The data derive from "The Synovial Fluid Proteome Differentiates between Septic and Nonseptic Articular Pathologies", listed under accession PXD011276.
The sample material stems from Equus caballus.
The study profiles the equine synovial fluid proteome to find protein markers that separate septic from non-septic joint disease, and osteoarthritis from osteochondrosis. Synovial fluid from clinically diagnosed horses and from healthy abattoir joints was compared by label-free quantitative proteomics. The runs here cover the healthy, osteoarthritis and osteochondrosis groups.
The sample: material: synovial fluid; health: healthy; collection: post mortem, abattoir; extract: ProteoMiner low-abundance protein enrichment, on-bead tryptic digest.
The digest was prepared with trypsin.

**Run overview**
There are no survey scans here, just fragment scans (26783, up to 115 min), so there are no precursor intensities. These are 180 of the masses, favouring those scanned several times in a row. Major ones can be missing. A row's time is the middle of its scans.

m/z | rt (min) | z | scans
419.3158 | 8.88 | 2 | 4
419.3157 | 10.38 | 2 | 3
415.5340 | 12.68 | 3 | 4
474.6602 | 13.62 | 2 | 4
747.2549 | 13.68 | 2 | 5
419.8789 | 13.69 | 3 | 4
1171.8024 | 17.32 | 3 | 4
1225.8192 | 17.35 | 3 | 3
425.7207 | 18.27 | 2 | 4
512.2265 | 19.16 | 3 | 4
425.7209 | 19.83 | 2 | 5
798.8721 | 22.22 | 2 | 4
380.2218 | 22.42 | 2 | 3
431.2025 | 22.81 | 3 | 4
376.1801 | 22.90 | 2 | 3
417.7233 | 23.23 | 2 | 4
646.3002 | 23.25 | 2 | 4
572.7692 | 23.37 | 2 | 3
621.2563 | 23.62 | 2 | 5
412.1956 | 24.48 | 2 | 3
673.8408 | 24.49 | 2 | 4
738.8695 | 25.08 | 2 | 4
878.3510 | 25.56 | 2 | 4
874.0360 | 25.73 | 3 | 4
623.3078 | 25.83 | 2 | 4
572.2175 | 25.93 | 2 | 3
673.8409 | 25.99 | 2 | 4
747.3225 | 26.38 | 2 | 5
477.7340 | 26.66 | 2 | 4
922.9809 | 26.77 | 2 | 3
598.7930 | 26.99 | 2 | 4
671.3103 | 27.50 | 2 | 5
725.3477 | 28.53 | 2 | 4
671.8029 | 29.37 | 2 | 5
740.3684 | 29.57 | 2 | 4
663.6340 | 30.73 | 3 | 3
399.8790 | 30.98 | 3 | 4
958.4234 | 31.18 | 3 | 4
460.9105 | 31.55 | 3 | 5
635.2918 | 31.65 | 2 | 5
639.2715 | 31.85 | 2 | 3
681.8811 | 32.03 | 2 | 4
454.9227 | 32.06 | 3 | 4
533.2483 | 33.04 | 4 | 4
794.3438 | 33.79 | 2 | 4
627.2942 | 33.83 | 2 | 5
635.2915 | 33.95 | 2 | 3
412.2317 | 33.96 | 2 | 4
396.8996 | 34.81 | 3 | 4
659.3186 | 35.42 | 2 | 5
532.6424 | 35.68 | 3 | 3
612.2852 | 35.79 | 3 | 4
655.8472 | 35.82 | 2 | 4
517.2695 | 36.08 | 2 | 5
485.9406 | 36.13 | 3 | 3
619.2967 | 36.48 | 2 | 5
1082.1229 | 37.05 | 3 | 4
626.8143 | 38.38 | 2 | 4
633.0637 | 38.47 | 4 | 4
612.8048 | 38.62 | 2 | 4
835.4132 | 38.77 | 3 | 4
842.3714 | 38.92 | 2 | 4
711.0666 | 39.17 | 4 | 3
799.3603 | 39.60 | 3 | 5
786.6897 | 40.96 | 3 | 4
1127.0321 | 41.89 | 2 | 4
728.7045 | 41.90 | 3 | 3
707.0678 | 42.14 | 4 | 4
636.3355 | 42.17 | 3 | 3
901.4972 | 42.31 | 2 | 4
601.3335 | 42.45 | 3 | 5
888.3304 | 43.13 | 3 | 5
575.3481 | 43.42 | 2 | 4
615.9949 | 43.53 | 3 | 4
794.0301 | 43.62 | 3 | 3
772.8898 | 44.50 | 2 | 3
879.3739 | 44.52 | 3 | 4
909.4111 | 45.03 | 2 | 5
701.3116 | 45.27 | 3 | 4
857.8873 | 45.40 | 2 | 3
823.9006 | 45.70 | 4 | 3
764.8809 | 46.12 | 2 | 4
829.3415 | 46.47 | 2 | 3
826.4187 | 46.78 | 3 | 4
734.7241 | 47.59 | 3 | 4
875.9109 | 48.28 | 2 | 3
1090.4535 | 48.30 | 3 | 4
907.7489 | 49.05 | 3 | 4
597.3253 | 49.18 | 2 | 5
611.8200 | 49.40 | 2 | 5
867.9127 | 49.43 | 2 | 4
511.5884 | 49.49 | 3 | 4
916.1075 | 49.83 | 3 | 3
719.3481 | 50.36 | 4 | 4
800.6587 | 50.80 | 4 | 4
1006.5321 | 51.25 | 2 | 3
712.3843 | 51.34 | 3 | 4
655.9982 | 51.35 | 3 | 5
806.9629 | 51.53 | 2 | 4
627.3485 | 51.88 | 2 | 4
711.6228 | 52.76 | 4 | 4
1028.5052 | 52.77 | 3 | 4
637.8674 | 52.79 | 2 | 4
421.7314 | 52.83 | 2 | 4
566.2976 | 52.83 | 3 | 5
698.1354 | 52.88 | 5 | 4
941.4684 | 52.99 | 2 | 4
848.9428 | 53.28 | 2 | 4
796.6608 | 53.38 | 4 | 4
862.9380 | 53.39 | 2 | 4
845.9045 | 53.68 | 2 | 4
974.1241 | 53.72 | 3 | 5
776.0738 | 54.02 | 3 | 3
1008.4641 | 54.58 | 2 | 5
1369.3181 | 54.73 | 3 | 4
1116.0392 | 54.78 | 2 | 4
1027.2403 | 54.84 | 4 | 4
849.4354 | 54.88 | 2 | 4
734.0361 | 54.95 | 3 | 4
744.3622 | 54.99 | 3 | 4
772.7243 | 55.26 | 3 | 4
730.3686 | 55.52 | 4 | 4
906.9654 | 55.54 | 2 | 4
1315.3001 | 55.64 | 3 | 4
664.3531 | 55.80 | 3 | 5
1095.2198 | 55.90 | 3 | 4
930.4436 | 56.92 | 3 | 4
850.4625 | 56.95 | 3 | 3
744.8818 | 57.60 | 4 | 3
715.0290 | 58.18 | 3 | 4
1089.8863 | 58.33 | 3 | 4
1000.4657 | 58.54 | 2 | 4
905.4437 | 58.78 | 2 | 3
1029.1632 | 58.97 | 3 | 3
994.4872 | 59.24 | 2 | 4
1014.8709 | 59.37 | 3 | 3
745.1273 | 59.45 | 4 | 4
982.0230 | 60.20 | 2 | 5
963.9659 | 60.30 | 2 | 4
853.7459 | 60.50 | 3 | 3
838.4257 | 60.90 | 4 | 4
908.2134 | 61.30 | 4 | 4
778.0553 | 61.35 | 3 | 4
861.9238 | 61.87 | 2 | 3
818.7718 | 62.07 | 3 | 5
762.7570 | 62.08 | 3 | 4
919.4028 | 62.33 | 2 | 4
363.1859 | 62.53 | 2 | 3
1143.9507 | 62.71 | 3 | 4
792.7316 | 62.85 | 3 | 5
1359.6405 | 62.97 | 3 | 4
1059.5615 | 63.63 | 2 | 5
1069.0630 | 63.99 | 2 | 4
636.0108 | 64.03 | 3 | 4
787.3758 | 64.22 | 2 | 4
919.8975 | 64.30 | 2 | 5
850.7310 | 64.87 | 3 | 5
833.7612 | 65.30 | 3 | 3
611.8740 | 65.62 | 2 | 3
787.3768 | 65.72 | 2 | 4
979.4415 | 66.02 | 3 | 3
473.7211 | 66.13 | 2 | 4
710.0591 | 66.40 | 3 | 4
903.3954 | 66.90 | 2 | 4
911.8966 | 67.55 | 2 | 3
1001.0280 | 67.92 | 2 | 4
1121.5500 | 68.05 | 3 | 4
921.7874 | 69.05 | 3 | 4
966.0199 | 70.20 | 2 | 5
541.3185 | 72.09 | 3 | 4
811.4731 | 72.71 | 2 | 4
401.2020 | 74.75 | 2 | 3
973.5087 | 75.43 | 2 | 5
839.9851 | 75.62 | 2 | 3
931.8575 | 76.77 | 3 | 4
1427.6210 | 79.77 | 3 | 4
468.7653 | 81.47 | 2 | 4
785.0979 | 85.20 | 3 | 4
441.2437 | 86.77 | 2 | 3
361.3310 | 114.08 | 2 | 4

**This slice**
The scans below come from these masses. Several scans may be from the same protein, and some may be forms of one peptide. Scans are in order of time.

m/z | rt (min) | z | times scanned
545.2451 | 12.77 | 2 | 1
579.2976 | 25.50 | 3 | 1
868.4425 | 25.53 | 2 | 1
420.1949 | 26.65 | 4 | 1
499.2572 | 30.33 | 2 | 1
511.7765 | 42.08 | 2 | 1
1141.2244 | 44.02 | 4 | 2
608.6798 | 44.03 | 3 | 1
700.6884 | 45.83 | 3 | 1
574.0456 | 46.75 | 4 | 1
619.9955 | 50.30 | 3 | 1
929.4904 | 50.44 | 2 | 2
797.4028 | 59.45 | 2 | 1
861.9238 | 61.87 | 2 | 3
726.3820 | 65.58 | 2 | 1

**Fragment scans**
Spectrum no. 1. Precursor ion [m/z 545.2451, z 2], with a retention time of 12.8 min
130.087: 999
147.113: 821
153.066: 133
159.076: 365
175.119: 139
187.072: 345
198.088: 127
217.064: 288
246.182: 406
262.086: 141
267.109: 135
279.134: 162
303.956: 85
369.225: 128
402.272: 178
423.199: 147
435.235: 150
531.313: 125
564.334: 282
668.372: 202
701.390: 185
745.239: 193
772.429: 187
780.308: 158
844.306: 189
Best hit: M[Oxidation]NC[Carbamidomethyl]HEGVVK
Match probability: 99%
From: Ribonuclease 4 (RNASE4, W0UVF5)
Peak assignments: 147.113 = y1 | 246.182 = y2 | 402.272 = y4 | 531.313 = y5 | 668.372 = y6 | 262.086 = b2 | 745.239 = b6 | 844.306 = b7 | 130.087 = y1-NH3 | 198.088 = b2-CH4SO | 780.308 = b7-CH4SO | 159.076 = EG-CO internal | 187.072 = EG internal | 267.109 = HE internal | 423.199 = HEGV internal

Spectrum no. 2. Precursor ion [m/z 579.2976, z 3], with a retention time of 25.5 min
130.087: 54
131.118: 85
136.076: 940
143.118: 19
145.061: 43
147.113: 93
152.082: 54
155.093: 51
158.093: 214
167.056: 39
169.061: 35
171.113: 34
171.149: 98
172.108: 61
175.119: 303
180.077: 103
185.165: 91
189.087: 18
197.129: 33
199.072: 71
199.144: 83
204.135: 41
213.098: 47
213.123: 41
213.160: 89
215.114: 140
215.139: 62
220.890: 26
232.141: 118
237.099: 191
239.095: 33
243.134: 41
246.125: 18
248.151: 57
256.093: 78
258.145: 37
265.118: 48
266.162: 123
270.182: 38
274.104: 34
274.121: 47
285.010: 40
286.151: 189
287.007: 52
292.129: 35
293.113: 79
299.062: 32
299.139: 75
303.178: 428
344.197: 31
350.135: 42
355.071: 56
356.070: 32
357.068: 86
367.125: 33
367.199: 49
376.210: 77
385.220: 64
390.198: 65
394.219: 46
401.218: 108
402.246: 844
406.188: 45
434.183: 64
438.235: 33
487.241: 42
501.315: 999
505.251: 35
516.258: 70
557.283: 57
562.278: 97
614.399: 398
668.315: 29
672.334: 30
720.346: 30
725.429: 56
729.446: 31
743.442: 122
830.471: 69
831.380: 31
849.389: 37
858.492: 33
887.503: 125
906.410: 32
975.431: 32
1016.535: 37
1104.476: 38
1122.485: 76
Best hit: HKQYYEGSEIVVAGR
Match probability: 99%
From: Inter-alpha-trypsin inhibitor heavy chain H1 (ITIH1, A0A9L0S1S1)
Peak assignments: 175.119 = y1 | 232.141 = y2 | 303.178 = y3 | 402.246 = y4 | 501.315 = y5 | 614.399 = y6 | 743.442 = y7 | 830.471 = y8 | 887.503 = y9 | 1016.535 = y10 | 266.162 = b2 | 394.219 = b3 | 557.283 = b4 | 720.346 = b5 | 849.389 = b6 | 906.410 = b7 | 1122.485 = b9 | 158.093 = y1-NH3 | 215.114 = y2-NH3 | 286.151 = y3-NH3 | 385.220 = y4-NH3 | 725.429 = y7-H2O | 248.151 = b2-H2O | 376.210 = b3-H2O | 831.380 = b6-H2O | 975.431 = b8-H2O | 1104.476 = b9-H2O | 143.118 = VA-CO internal | 145.061 = GS internal | 171.113 = VA internal | 171.149 = VV-CO internal | 185.165 = IV-CO internal | 199.144 = VV internal | 213.160 = IV internal | 215.139 = EI-CO internal | 243.134 = EI internal | 256.093 = EGS-H2O internal | 265.118 = YE-CO internal | 270.182 = VVA internal | 274.104 = EGS internal | 292.129 = QY internal | 293.113 = YE internal | 350.135 = YEG internal | 136.076 = immonium Y

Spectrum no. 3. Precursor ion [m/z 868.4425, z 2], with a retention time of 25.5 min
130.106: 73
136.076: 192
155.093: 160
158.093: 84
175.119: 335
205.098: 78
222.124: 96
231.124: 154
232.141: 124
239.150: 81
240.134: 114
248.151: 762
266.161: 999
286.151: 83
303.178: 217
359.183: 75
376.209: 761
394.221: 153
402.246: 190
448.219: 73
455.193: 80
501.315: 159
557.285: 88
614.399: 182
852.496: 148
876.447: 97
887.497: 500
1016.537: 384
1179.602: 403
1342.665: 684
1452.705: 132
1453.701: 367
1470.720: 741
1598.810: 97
The same neutral mass as scan 2, at another charge and at about the same time. The peaks in common include scan 2's y1, y2, y3, y4, y5, y6, y9 and y10.
Best hit: HKQYYEGSEIVVAGR
Match probability: 99%
From: Inter-alpha-trypsin inhibitor heavy chain H1 (ITIH1, A0A9L0S1S1)
Peak assignments: 175.119 = y1 | 232.141 = y2 | 303.178 = y3 | 402.246 = y4 | 501.315 = y5 | 614.399 = y6 | 887.497 = y9 | 1016.537 = y10 | 1179.602 = y11 | 1342.665 = y12 | 1470.720 = y13 | 1598.810 = y14 | 266.161 = b2 | 394.221 = b3 | 557.285 = b4 | 158.093 = y1-NH3 | 286.151 = y3-NH3 | 1452.705 = y13-H2O | 1453.701 = y13-NH3 | 248.151 = b2-H2O | 376.209 = b3-H2O | 455.193 = QYY internal | 136.076 = immonium Y

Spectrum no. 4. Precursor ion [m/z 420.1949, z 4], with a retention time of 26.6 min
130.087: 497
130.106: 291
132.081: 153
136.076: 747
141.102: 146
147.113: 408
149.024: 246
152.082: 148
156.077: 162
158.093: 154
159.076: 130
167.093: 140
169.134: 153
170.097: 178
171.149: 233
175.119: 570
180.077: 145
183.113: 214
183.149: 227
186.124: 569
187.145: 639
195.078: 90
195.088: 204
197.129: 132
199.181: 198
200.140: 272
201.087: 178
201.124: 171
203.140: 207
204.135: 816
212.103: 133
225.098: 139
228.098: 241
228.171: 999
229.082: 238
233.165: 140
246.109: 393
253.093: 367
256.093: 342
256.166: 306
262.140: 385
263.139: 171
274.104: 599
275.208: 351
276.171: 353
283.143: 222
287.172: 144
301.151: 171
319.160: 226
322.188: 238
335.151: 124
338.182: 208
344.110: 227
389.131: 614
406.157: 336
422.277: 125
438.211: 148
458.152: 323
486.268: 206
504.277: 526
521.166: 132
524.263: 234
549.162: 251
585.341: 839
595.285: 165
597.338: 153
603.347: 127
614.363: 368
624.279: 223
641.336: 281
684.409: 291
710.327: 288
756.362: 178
Best hit: [Carbamidomethyl]-SEDC[Carbamidomethyl]FILDHGKDGK
Match probability: 75%
From: Gelsolin (GSN, Q28372), if the peptide is right
Peak assignments: 147.113 = y1 | 204.135 = y2 | 319.160 = y3 | 504.277 = y5 | 641.336 = y6 | 756.362 = y7 | 274.104 = b2 | 389.131 = b3 | 549.162 = b4 | 130.087 = y1-NH3 | 186.124 = y2-H2O | 301.151 = y3-H2O | 486.268 = y5-H2O | 256.093 = b2-H2O | 246.109 = a2 | 521.166 = a4 | 438.211 = DHGK internal

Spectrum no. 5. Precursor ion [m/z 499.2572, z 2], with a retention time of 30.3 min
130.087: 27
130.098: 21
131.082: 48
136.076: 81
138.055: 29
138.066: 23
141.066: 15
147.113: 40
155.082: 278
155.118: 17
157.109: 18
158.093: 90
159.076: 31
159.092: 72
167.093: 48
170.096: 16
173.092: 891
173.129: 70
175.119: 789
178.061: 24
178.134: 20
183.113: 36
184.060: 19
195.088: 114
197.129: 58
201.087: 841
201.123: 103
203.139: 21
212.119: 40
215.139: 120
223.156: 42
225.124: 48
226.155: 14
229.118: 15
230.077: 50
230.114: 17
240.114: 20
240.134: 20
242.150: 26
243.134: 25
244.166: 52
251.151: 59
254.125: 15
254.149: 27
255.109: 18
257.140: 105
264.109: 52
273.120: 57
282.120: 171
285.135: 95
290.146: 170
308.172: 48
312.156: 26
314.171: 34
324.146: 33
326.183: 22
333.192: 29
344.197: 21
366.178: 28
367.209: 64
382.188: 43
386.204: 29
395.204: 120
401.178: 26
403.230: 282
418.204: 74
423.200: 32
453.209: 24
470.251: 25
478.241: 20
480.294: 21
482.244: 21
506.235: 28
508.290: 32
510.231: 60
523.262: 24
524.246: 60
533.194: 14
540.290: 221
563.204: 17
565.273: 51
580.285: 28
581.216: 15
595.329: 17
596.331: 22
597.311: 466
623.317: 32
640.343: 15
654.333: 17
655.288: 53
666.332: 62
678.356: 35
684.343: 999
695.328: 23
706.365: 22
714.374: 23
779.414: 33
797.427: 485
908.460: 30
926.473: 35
Best hit: HLGSEALDR
Match probability: 95%
From: Rabaptin, RAB GTPase binding effector protein 1 (RABEP1, A0A9L0TQ99)
Peak assignments: 175.119 = y1 | 290.146 = y2 | 403.230 = y3 | 251.151 = b2 | 308.172 = b3 | 395.204 = b4 | 524.246 = b5 | 157.109 = y1-H2O | 158.093 = y1-NH3 | 273.120 = y2-NH3 | 386.204 = y3-NH3 | 506.235 = b5-H2O | 223.156 = a2 | 367.209 = a4

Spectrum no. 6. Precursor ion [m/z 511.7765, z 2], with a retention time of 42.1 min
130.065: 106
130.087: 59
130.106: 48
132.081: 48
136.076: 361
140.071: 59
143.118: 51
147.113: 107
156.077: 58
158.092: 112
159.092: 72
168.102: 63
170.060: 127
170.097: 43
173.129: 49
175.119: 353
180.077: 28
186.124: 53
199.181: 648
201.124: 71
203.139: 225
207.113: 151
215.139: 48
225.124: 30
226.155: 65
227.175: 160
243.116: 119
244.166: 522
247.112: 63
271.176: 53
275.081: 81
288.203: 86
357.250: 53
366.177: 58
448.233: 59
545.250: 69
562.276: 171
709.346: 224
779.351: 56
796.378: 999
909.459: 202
Best hit: ILSFNC[Carbamidomethyl]LR
Match probability: 99%
From: Sushi domain-containing protein (A0A3Q2HSL5)
Peak assignments: 175.119 = y1 | 288.203 = y2 | 448.233 = y3 | 562.276 = y4 | 709.346 = y5 | 796.378 = y6 | 909.459 = y7 | 227.175 = b2 | 158.092 = y1-NH3 | 271.176 = y2-NH3 | 545.250 = y4-NH3 | 779.351 = y6-NH3 | 199.181 = a2 | 173.129 = LS-CO internal | 201.124 = LS internal | 275.081 = NC[Carbamidomethyl] internal

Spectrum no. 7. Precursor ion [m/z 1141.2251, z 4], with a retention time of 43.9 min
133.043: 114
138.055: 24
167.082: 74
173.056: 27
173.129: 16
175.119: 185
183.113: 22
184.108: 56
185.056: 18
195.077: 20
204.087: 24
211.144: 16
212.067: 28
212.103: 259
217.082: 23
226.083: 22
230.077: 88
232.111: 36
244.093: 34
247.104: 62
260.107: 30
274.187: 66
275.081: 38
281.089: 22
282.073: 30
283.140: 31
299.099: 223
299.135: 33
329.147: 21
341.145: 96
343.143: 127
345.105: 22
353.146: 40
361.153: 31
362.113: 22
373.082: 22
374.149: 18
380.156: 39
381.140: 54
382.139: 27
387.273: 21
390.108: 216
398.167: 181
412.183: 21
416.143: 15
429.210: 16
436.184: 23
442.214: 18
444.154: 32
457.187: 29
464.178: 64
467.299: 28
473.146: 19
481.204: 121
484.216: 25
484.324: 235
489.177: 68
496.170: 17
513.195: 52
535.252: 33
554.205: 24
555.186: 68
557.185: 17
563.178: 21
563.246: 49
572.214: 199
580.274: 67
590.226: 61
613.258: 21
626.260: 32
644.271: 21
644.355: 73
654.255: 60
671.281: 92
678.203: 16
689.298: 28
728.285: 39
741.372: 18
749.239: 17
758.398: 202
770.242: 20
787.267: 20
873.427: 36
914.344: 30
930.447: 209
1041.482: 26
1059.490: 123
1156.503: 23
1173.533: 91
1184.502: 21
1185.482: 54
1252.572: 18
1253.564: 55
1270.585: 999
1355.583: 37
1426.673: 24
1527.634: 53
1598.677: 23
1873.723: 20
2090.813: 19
Best hit: none found

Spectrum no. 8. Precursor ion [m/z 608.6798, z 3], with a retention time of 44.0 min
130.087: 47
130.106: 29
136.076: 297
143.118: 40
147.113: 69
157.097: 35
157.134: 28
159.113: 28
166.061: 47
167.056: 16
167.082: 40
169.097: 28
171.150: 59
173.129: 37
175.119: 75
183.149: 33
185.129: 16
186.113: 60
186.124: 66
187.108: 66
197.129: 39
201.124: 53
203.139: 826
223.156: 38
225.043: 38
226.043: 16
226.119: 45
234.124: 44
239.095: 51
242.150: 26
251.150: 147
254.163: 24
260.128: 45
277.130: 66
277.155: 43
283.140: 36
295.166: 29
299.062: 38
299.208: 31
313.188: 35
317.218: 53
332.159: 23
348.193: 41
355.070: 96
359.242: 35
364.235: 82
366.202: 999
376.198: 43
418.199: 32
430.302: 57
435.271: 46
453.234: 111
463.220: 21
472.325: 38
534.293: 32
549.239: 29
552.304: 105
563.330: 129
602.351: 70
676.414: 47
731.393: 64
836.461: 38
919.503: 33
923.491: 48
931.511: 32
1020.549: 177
Best hit: LHIAQLQPSSNYLALR
Match probability: 90%
From: ADAMTS like 4 (ADAMTSL4, A0A9L0T191)
Peak assignments: 175.119 = y1 | 359.242 = y3 | 472.325 = y4 | 836.461 = y7 | 923.491 = y8 | 1020.549 = y9 | 251.150 = b2 | 364.235 = b3 | 435.271 = b4 | 563.330 = b5 | 676.414 = b6 | 223.156 = a2 | 313.188 = IAQ internal | 348.193 = YLA internal | 136.076 = immonium Y

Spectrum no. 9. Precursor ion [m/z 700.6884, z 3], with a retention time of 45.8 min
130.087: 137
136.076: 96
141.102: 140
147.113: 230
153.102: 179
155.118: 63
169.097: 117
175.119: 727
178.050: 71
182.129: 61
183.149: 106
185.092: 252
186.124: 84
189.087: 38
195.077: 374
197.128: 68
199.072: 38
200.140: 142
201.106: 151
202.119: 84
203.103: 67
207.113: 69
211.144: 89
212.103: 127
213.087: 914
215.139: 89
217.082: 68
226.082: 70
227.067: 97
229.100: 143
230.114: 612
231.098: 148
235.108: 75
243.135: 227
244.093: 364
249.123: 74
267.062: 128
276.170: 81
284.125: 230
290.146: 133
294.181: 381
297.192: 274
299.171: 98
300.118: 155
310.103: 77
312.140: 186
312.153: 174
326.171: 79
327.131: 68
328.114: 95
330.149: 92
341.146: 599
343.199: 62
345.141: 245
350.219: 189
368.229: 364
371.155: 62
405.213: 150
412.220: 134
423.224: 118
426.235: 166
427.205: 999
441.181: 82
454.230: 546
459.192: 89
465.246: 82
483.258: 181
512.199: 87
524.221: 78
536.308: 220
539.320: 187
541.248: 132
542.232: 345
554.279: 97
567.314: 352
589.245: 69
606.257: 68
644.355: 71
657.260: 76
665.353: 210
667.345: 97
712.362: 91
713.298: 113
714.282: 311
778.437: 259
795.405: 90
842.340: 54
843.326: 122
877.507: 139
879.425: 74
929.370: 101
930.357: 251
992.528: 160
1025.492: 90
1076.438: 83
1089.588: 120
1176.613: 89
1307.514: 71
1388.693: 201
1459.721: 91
Best hit: TQDPAKAPDSPDVLEIEFK
Match probability: 99%
From: Argininosuccinate synthase (ASS1, A0A3Q2HRU5)
Peak assignments: 147.113 = y1 | 294.181 = y2 | 423.224 = y3 | 536.308 = y4 | 665.353 = y5 | 778.437 = y6 | 877.507 = y7 | 992.528 = y8 | 1089.588 = y9 | 1176.613 = y10 | 1388.693 = y12 | 1459.721 = y13 | 230.114 = b2 | 345.141 = b3 | 712.362 = b7 | 405.213 = b8^2 | 130.087 = y1-NH3 | 276.170 = y2-H2O | 212.103 = b2-H2O | 213.087 = b2-NH3 | 327.131 = b3-H2O | 328.114 = b3-NH3 | 202.119 = a2 | 284.125 = DPA internal | 297.192 = PAK internal | 300.118 = PDS internal | 312.153 = PDV internal | 341.146 = QDP internal | 368.229 = PAKA internal | 371.155 = APDS internal | 412.220 = DPAK internal | 512.199 = PDSPD internal | 554.279 = PDVLE internal

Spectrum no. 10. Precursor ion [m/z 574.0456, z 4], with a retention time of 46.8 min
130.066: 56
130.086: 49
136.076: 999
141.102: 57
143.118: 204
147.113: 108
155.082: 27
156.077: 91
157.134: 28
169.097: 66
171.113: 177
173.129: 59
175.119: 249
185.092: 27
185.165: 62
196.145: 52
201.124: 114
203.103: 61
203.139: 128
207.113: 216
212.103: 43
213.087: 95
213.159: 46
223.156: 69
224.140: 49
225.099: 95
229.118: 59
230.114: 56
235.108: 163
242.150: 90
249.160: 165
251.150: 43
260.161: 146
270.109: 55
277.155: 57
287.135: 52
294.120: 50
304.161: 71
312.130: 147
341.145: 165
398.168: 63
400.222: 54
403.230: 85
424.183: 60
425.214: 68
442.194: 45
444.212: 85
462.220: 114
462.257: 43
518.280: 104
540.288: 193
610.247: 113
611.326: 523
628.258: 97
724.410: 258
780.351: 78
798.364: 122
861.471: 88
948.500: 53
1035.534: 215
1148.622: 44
Best hit: PDQTEGLGLAYLSSHIAHVER
Match probability: 99%
From: Gelsolin (GSN, Q28372)
Peak assignments: 175.119 = y1 | 304.161 = y2 | 403.230 = y3 | 540.288 = y4 | 611.326 = y5 | 724.410 = y6 | 861.471 = y7 | 948.500 = y8 | 1035.534 = y9 | 1148.622 = y10 | 213.087 = b2 | 341.145 = b3 | 442.194 = b4 | 628.258 = b6 | 798.364 = b8 | 287.135 = y2-NH3 | 424.183 = b4-H2O | 610.247 = b6-H2O | 780.351 = b8-H2O | 185.092 = a2 | 143.118 = GL-CO internal | 171.113 = GL internal | 173.129 = LS-CO internal | 201.124 = LS internal | 207.113 = AY-CO internal | 212.103 = QT-H2O internal | 223.156 = HI-CO internal | 225.099 = SH internal | 229.118 = VE internal | 230.114 = QT internal | 235.108 = AY internal | 242.150 = GLA internal | 249.160 = YL-CO internal | 251.150 = HI internal | 277.155 = YL internal | 294.120 = SSH-H2O internal | 312.130 = SSH internal | 425.214 = LSSH internal | 136.076 = immonium Y

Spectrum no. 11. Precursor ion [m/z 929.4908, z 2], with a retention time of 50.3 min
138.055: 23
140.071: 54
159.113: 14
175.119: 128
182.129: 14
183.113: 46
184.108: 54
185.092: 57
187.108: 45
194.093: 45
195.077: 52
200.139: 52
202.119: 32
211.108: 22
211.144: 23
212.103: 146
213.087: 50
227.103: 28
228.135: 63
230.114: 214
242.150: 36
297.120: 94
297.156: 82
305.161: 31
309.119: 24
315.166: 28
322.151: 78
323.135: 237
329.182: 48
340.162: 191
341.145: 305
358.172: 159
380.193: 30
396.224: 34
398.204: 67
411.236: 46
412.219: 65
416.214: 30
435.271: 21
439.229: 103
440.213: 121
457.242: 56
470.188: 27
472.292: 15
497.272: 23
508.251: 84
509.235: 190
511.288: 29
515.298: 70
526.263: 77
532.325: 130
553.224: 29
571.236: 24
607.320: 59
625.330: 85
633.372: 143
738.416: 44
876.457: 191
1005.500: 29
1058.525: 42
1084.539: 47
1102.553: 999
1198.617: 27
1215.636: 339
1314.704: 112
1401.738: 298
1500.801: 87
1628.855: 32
Best hit: QTQVSVLPEGGETPLFR
Match probability: 99%
From: Gelsolin (GSN, Q28372)
Peak assignments: 175.119 = y1 | 435.271 = y3 | 532.325 = y4 | 633.372 = y5 | 876.457 = y8 | 1005.500 = y9 | 1102.553 = y10 | 1215.636 = y11 | 1314.704 = y12 | 1401.738 = y13 | 1500.801 = y14 | 1628.855 = y15 | 230.114 = b2 | 358.172 = b3 | 457.242 = b4 | 305.161 = y2-NH3 | 515.298 = y4-NH3 | 1084.539 = y10-H2O | 1198.617 = y11-NH3 | 212.103 = b2-H2O | 213.087 = b2-NH3 | 340.162 = b3-H2O | 341.145 = b3-NH3 | 439.229 = b4-H2O | 440.213 = b4-NH3 | 526.263 = b5-H2O | 625.330 = b6-H2O | 738.416 = b7-H2O | 202.119 = a2 | 159.113 = VS-CO internal | 187.108 = VS internal | 200.139 = QV-CO internal | 211.144 = LP internal | 227.103 = PE internal | 228.135 = QV internal | 297.156 = QVS-H2O internal | 315.166 = QVS internal | 329.182 = TQV internal | 416.214 = TQVS internal | 470.188 = PEGGE internal | 571.236 = PEGGET internal

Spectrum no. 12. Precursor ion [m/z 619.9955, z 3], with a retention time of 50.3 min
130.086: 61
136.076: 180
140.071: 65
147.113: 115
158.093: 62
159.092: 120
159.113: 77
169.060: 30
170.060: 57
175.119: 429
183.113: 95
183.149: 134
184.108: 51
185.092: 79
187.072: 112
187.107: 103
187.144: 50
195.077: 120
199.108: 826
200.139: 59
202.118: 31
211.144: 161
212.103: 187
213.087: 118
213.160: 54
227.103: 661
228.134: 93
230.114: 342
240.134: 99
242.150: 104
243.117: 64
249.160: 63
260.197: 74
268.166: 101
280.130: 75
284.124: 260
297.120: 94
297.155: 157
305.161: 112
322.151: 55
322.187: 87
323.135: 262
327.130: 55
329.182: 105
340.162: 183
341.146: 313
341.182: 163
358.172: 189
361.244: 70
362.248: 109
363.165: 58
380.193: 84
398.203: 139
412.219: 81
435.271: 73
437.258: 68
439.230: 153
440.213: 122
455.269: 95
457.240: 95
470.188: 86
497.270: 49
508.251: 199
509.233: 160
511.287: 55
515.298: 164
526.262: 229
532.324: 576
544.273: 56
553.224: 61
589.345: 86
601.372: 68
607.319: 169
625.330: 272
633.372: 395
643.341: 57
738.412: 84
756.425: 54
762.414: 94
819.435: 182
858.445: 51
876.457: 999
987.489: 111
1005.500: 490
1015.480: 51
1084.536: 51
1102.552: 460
The same neutral mass as scan 11, in a different charge state and at about the same time. The peaks in common include that scan's b4, y1, y3, y4, y5, y8, y9 and y10.
Best hit: QTQVSVLPEGGETPLFR
Match probability: 99%
From: Gelsolin (GSN, Q28372)
Peak assignments: 175.119 = y1 | 322.187 = y2 | 435.271 = y3 | 532.324 = y4 | 633.372 = y5 | 762.414 = y6 | 819.435 = y7 | 876.457 = y8 | 1005.500 = y9 | 1102.552 = y10 | 230.114 = b2 | 358.172 = b3 | 457.240 = b4 | 544.273 = b5 | 643.341 = b6 | 756.425 = b7 | 158.093 = y1-NH3 | 305.161 = y2-NH3 | 515.298 = y4-NH3 | 858.445 = y8-H2O | 987.489 = y9-H2O | 1084.536 = y10-H2O | 212.103 = b2-H2O | 213.087 = b2-NH3 | 340.162 = b3-H2O | 341.146 = b3-NH3 | 439.230 = b4-H2O | 440.213 = b4-NH3 | 526.262 = b5-H2O | 625.330 = b6-H2O | 738.412 = b7-H2O | 202.118 = a2 | 159.113 = VS-CO internal | 169.060 = EG-H2O internal | 183.149 = LP-CO internal | 187.072 = EG internal | 187.107 = VS internal | 199.108 = TP internal | 200.139 = QV-CO internal | 211.144 = LP internal | 213.160 = VL internal | 227.103 = PE internal | 228.134 = QV internal | 284.124 = PEG internal | 329.182 = TQV internal | 470.188 = PEGGE internal

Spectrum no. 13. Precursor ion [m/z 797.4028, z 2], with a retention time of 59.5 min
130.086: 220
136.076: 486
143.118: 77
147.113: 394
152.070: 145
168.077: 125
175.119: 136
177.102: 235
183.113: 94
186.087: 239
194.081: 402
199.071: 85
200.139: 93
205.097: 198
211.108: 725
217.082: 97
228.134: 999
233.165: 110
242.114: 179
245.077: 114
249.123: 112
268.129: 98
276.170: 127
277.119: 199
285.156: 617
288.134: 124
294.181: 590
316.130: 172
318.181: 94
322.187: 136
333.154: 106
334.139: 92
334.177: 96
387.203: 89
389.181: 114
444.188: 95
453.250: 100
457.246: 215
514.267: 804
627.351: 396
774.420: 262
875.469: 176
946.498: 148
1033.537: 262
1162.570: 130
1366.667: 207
Best hit: VQGFESATFLGYFK
Match probability: 99%
From: Gelsolin (GSN, Q28372)
Peak assignments: 147.113 = y1 | 294.181 = y2 | 457.246 = y3 | 514.267 = y4 | 627.351 = y5 | 774.420 = y6 | 875.469 = y7 | 946.498 = y8 | 1033.537 = y9 | 1162.570 = y10 | 1366.667 = y12 | 228.134 = b2 | 285.156 = b3 | 130.086 = y1-NH3 | 276.170 = y2-H2O | 211.108 = b2-NH3 | 268.129 = b3-NH3 | 200.139 = a2 | 177.102 = GF-CO internal | 186.087 = QG internal | 199.071 = ES-H2O internal | 205.097 = GF internal | 217.082 = ES internal | 249.123 = TF internal | 277.119 = FE internal | 316.130 = GFE-H2O internal | 318.181 = FLG internal | 333.154 = QGF internal | 334.139 = GFE internal | 334.177 = LGY internal | 136.076 = immonium Y

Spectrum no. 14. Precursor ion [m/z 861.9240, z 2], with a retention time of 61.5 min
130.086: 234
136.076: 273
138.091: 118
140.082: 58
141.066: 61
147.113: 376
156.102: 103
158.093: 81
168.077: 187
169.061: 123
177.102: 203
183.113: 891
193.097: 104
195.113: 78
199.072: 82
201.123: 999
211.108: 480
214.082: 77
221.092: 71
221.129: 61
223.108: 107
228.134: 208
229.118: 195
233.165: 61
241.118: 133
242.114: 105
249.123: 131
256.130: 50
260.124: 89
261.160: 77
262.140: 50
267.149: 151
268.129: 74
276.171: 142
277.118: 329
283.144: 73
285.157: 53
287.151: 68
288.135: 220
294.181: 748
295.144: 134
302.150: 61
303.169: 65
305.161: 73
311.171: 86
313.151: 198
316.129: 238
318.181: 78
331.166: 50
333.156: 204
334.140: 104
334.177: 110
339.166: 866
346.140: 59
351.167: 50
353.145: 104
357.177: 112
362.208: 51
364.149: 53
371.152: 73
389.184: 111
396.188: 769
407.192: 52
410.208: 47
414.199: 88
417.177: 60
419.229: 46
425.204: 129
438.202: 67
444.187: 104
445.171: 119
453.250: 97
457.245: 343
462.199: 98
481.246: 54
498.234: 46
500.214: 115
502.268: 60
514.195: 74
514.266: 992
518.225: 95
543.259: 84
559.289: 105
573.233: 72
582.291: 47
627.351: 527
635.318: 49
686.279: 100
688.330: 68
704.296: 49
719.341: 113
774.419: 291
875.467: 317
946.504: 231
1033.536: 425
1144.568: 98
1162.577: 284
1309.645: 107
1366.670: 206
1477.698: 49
Relative to scan 13, the neutral mass is about 129.04 Da heavier. Shared peaks include scan 13's y4, y5, y6, y7, y8, y9, y10 and y12. Moved by the same mass: scan 13's b2 to 357.177 (b3 here), b3 to 414.199 (b4 here).
Best hit: EVQGFESATFLGYFK
Match probability: 99%
From: Gelsolin (GSN, Q28372)
Peak assignments: 147.113 = y1 | 294.181 = y2 | 457.245 = y3 | 514.266 = y4 | 627.351 = y5 | 774.419 = y6 | 875.467 = y7 | 946.504 = y8 | 1033.536 = y9 | 1162.577 = y10 | 1309.645 = y11 | 1366.670 = y12 | 229.118 = b2 | 357.177 = b3 | 414.199 = b4 | 130.086 = y1-NH3 | 276.171 = y2-H2O | 1144.568 = y10-H2O | 1477.698 = y13-NH3 | 211.108 = b2-H2O | 339.166 = b3-H2O | 396.188 = b4-H2O | 543.259 = b5-H2O | 201.123 = a2 | 193.097 = GY-CO internal | 221.092 = GY internal | 221.129 = TF-CO internal | 228.134 = VQ internal | 233.165 = FL-CO internal | 242.114 = SAT-H2O internal | 249.123 = TF internal | 260.124 = SAT internal | 261.160 = FL internal | 277.118 = FE internal | 285.157 = VQG internal | 316.129 = GFE-H2O internal | 318.181 = FLG internal | 333.156 = QGF internal | 334.140 = GFE internal | 334.177 = LGY internal | 346.140 = FES-H2O internal | 362.208 = TFL internal | 364.149 = FES internal | 407.192 = SATF internal | 419.229 = TFLG internal | 462.199 = QGFE internal | 481.246 = FLGY internal | 136.076 = immonium Y

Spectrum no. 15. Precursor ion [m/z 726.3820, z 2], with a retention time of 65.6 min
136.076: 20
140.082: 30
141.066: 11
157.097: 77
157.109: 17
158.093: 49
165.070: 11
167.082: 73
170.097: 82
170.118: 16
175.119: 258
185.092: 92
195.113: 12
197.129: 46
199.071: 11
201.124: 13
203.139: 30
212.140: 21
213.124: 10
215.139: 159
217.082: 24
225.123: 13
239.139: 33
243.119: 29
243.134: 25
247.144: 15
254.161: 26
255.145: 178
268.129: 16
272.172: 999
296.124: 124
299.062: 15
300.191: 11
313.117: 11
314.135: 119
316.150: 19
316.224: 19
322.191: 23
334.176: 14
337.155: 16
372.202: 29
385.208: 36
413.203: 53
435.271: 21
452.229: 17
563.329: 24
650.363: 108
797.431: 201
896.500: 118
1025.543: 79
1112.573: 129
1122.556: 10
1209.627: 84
Best hit: ELPSEVFSQLFR
Match probability: 99%
From: Carboxypeptidase N subunit 2 (CPN2, A0A9L0SFU2)
Peak assignments: 175.119 = y1 | 322.191 = y2 | 435.271 = y3 | 563.329 = y4 | 650.363 = y5 | 797.431 = y6 | 896.500 = y7 | 1025.543 = y8 | 1112.573 = y9 | 1209.627 = y10 | 243.134 = b2 | 157.109 = y1-H2O | 158.093 = y1-NH3 | 225.123 = b2-H2O | 215.139 = a2 | 296.124 = PSE-H2O internal | 314.135 = PSE internal | 316.150 = SEV internal | 334.176 = VFS internal | 413.203 = PSEV internal

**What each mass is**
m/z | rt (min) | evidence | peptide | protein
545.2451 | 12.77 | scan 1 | M[Oxidation]NC[Carbamidomethyl]HEGVVK | RNASE4
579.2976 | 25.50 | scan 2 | HKQYYEGSEIVVAGR | ITIH1
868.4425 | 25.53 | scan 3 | HKQYYEGSEIVVAGR | ITIH1
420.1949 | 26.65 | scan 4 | [Carbamidomethyl]-SEDC[Carbamidomethyl]FILDHGKDGK (uncertain) | GSN, if the peptide is right
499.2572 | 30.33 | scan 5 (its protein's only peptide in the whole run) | HLGSEALDR | RABEP1 (rests on one peptide)
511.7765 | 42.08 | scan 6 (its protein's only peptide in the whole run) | ILSFNC[Carbamidomethyl]LR | Sushi domain-containing protein (A0A3Q2HSL5) (rests on one peptide)
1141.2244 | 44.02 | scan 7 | not assigned | -
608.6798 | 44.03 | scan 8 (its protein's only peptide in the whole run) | LHIAQLQPSSNYLALR | ADAMTSL4 (rests on one peptide)
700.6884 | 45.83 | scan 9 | TQDPAKAPDSPDVLEIEFK | ASS1
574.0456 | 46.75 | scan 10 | PDQTEGLGLAYLSSHIAHVER | GSN
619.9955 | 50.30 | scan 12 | QTQVSVLPEGGETPLFR | GSN
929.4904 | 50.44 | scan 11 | QTQVSVLPEGGETPLFR | GSN
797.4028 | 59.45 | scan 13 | VQGFESATFLGYFK | GSN
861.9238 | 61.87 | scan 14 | EVQGFESATFLGYFK | GSN
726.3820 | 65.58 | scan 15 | ELPSEVFSQLFR | CPN2

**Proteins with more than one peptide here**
- Scans 10, 11, 12, 13 and 14: 4 peptides of Gelsolin (GSN, Q28372). These scans cover residues 97-111, 323-339 and 348-368 of its 731 residues. Scan 4 may belong here too.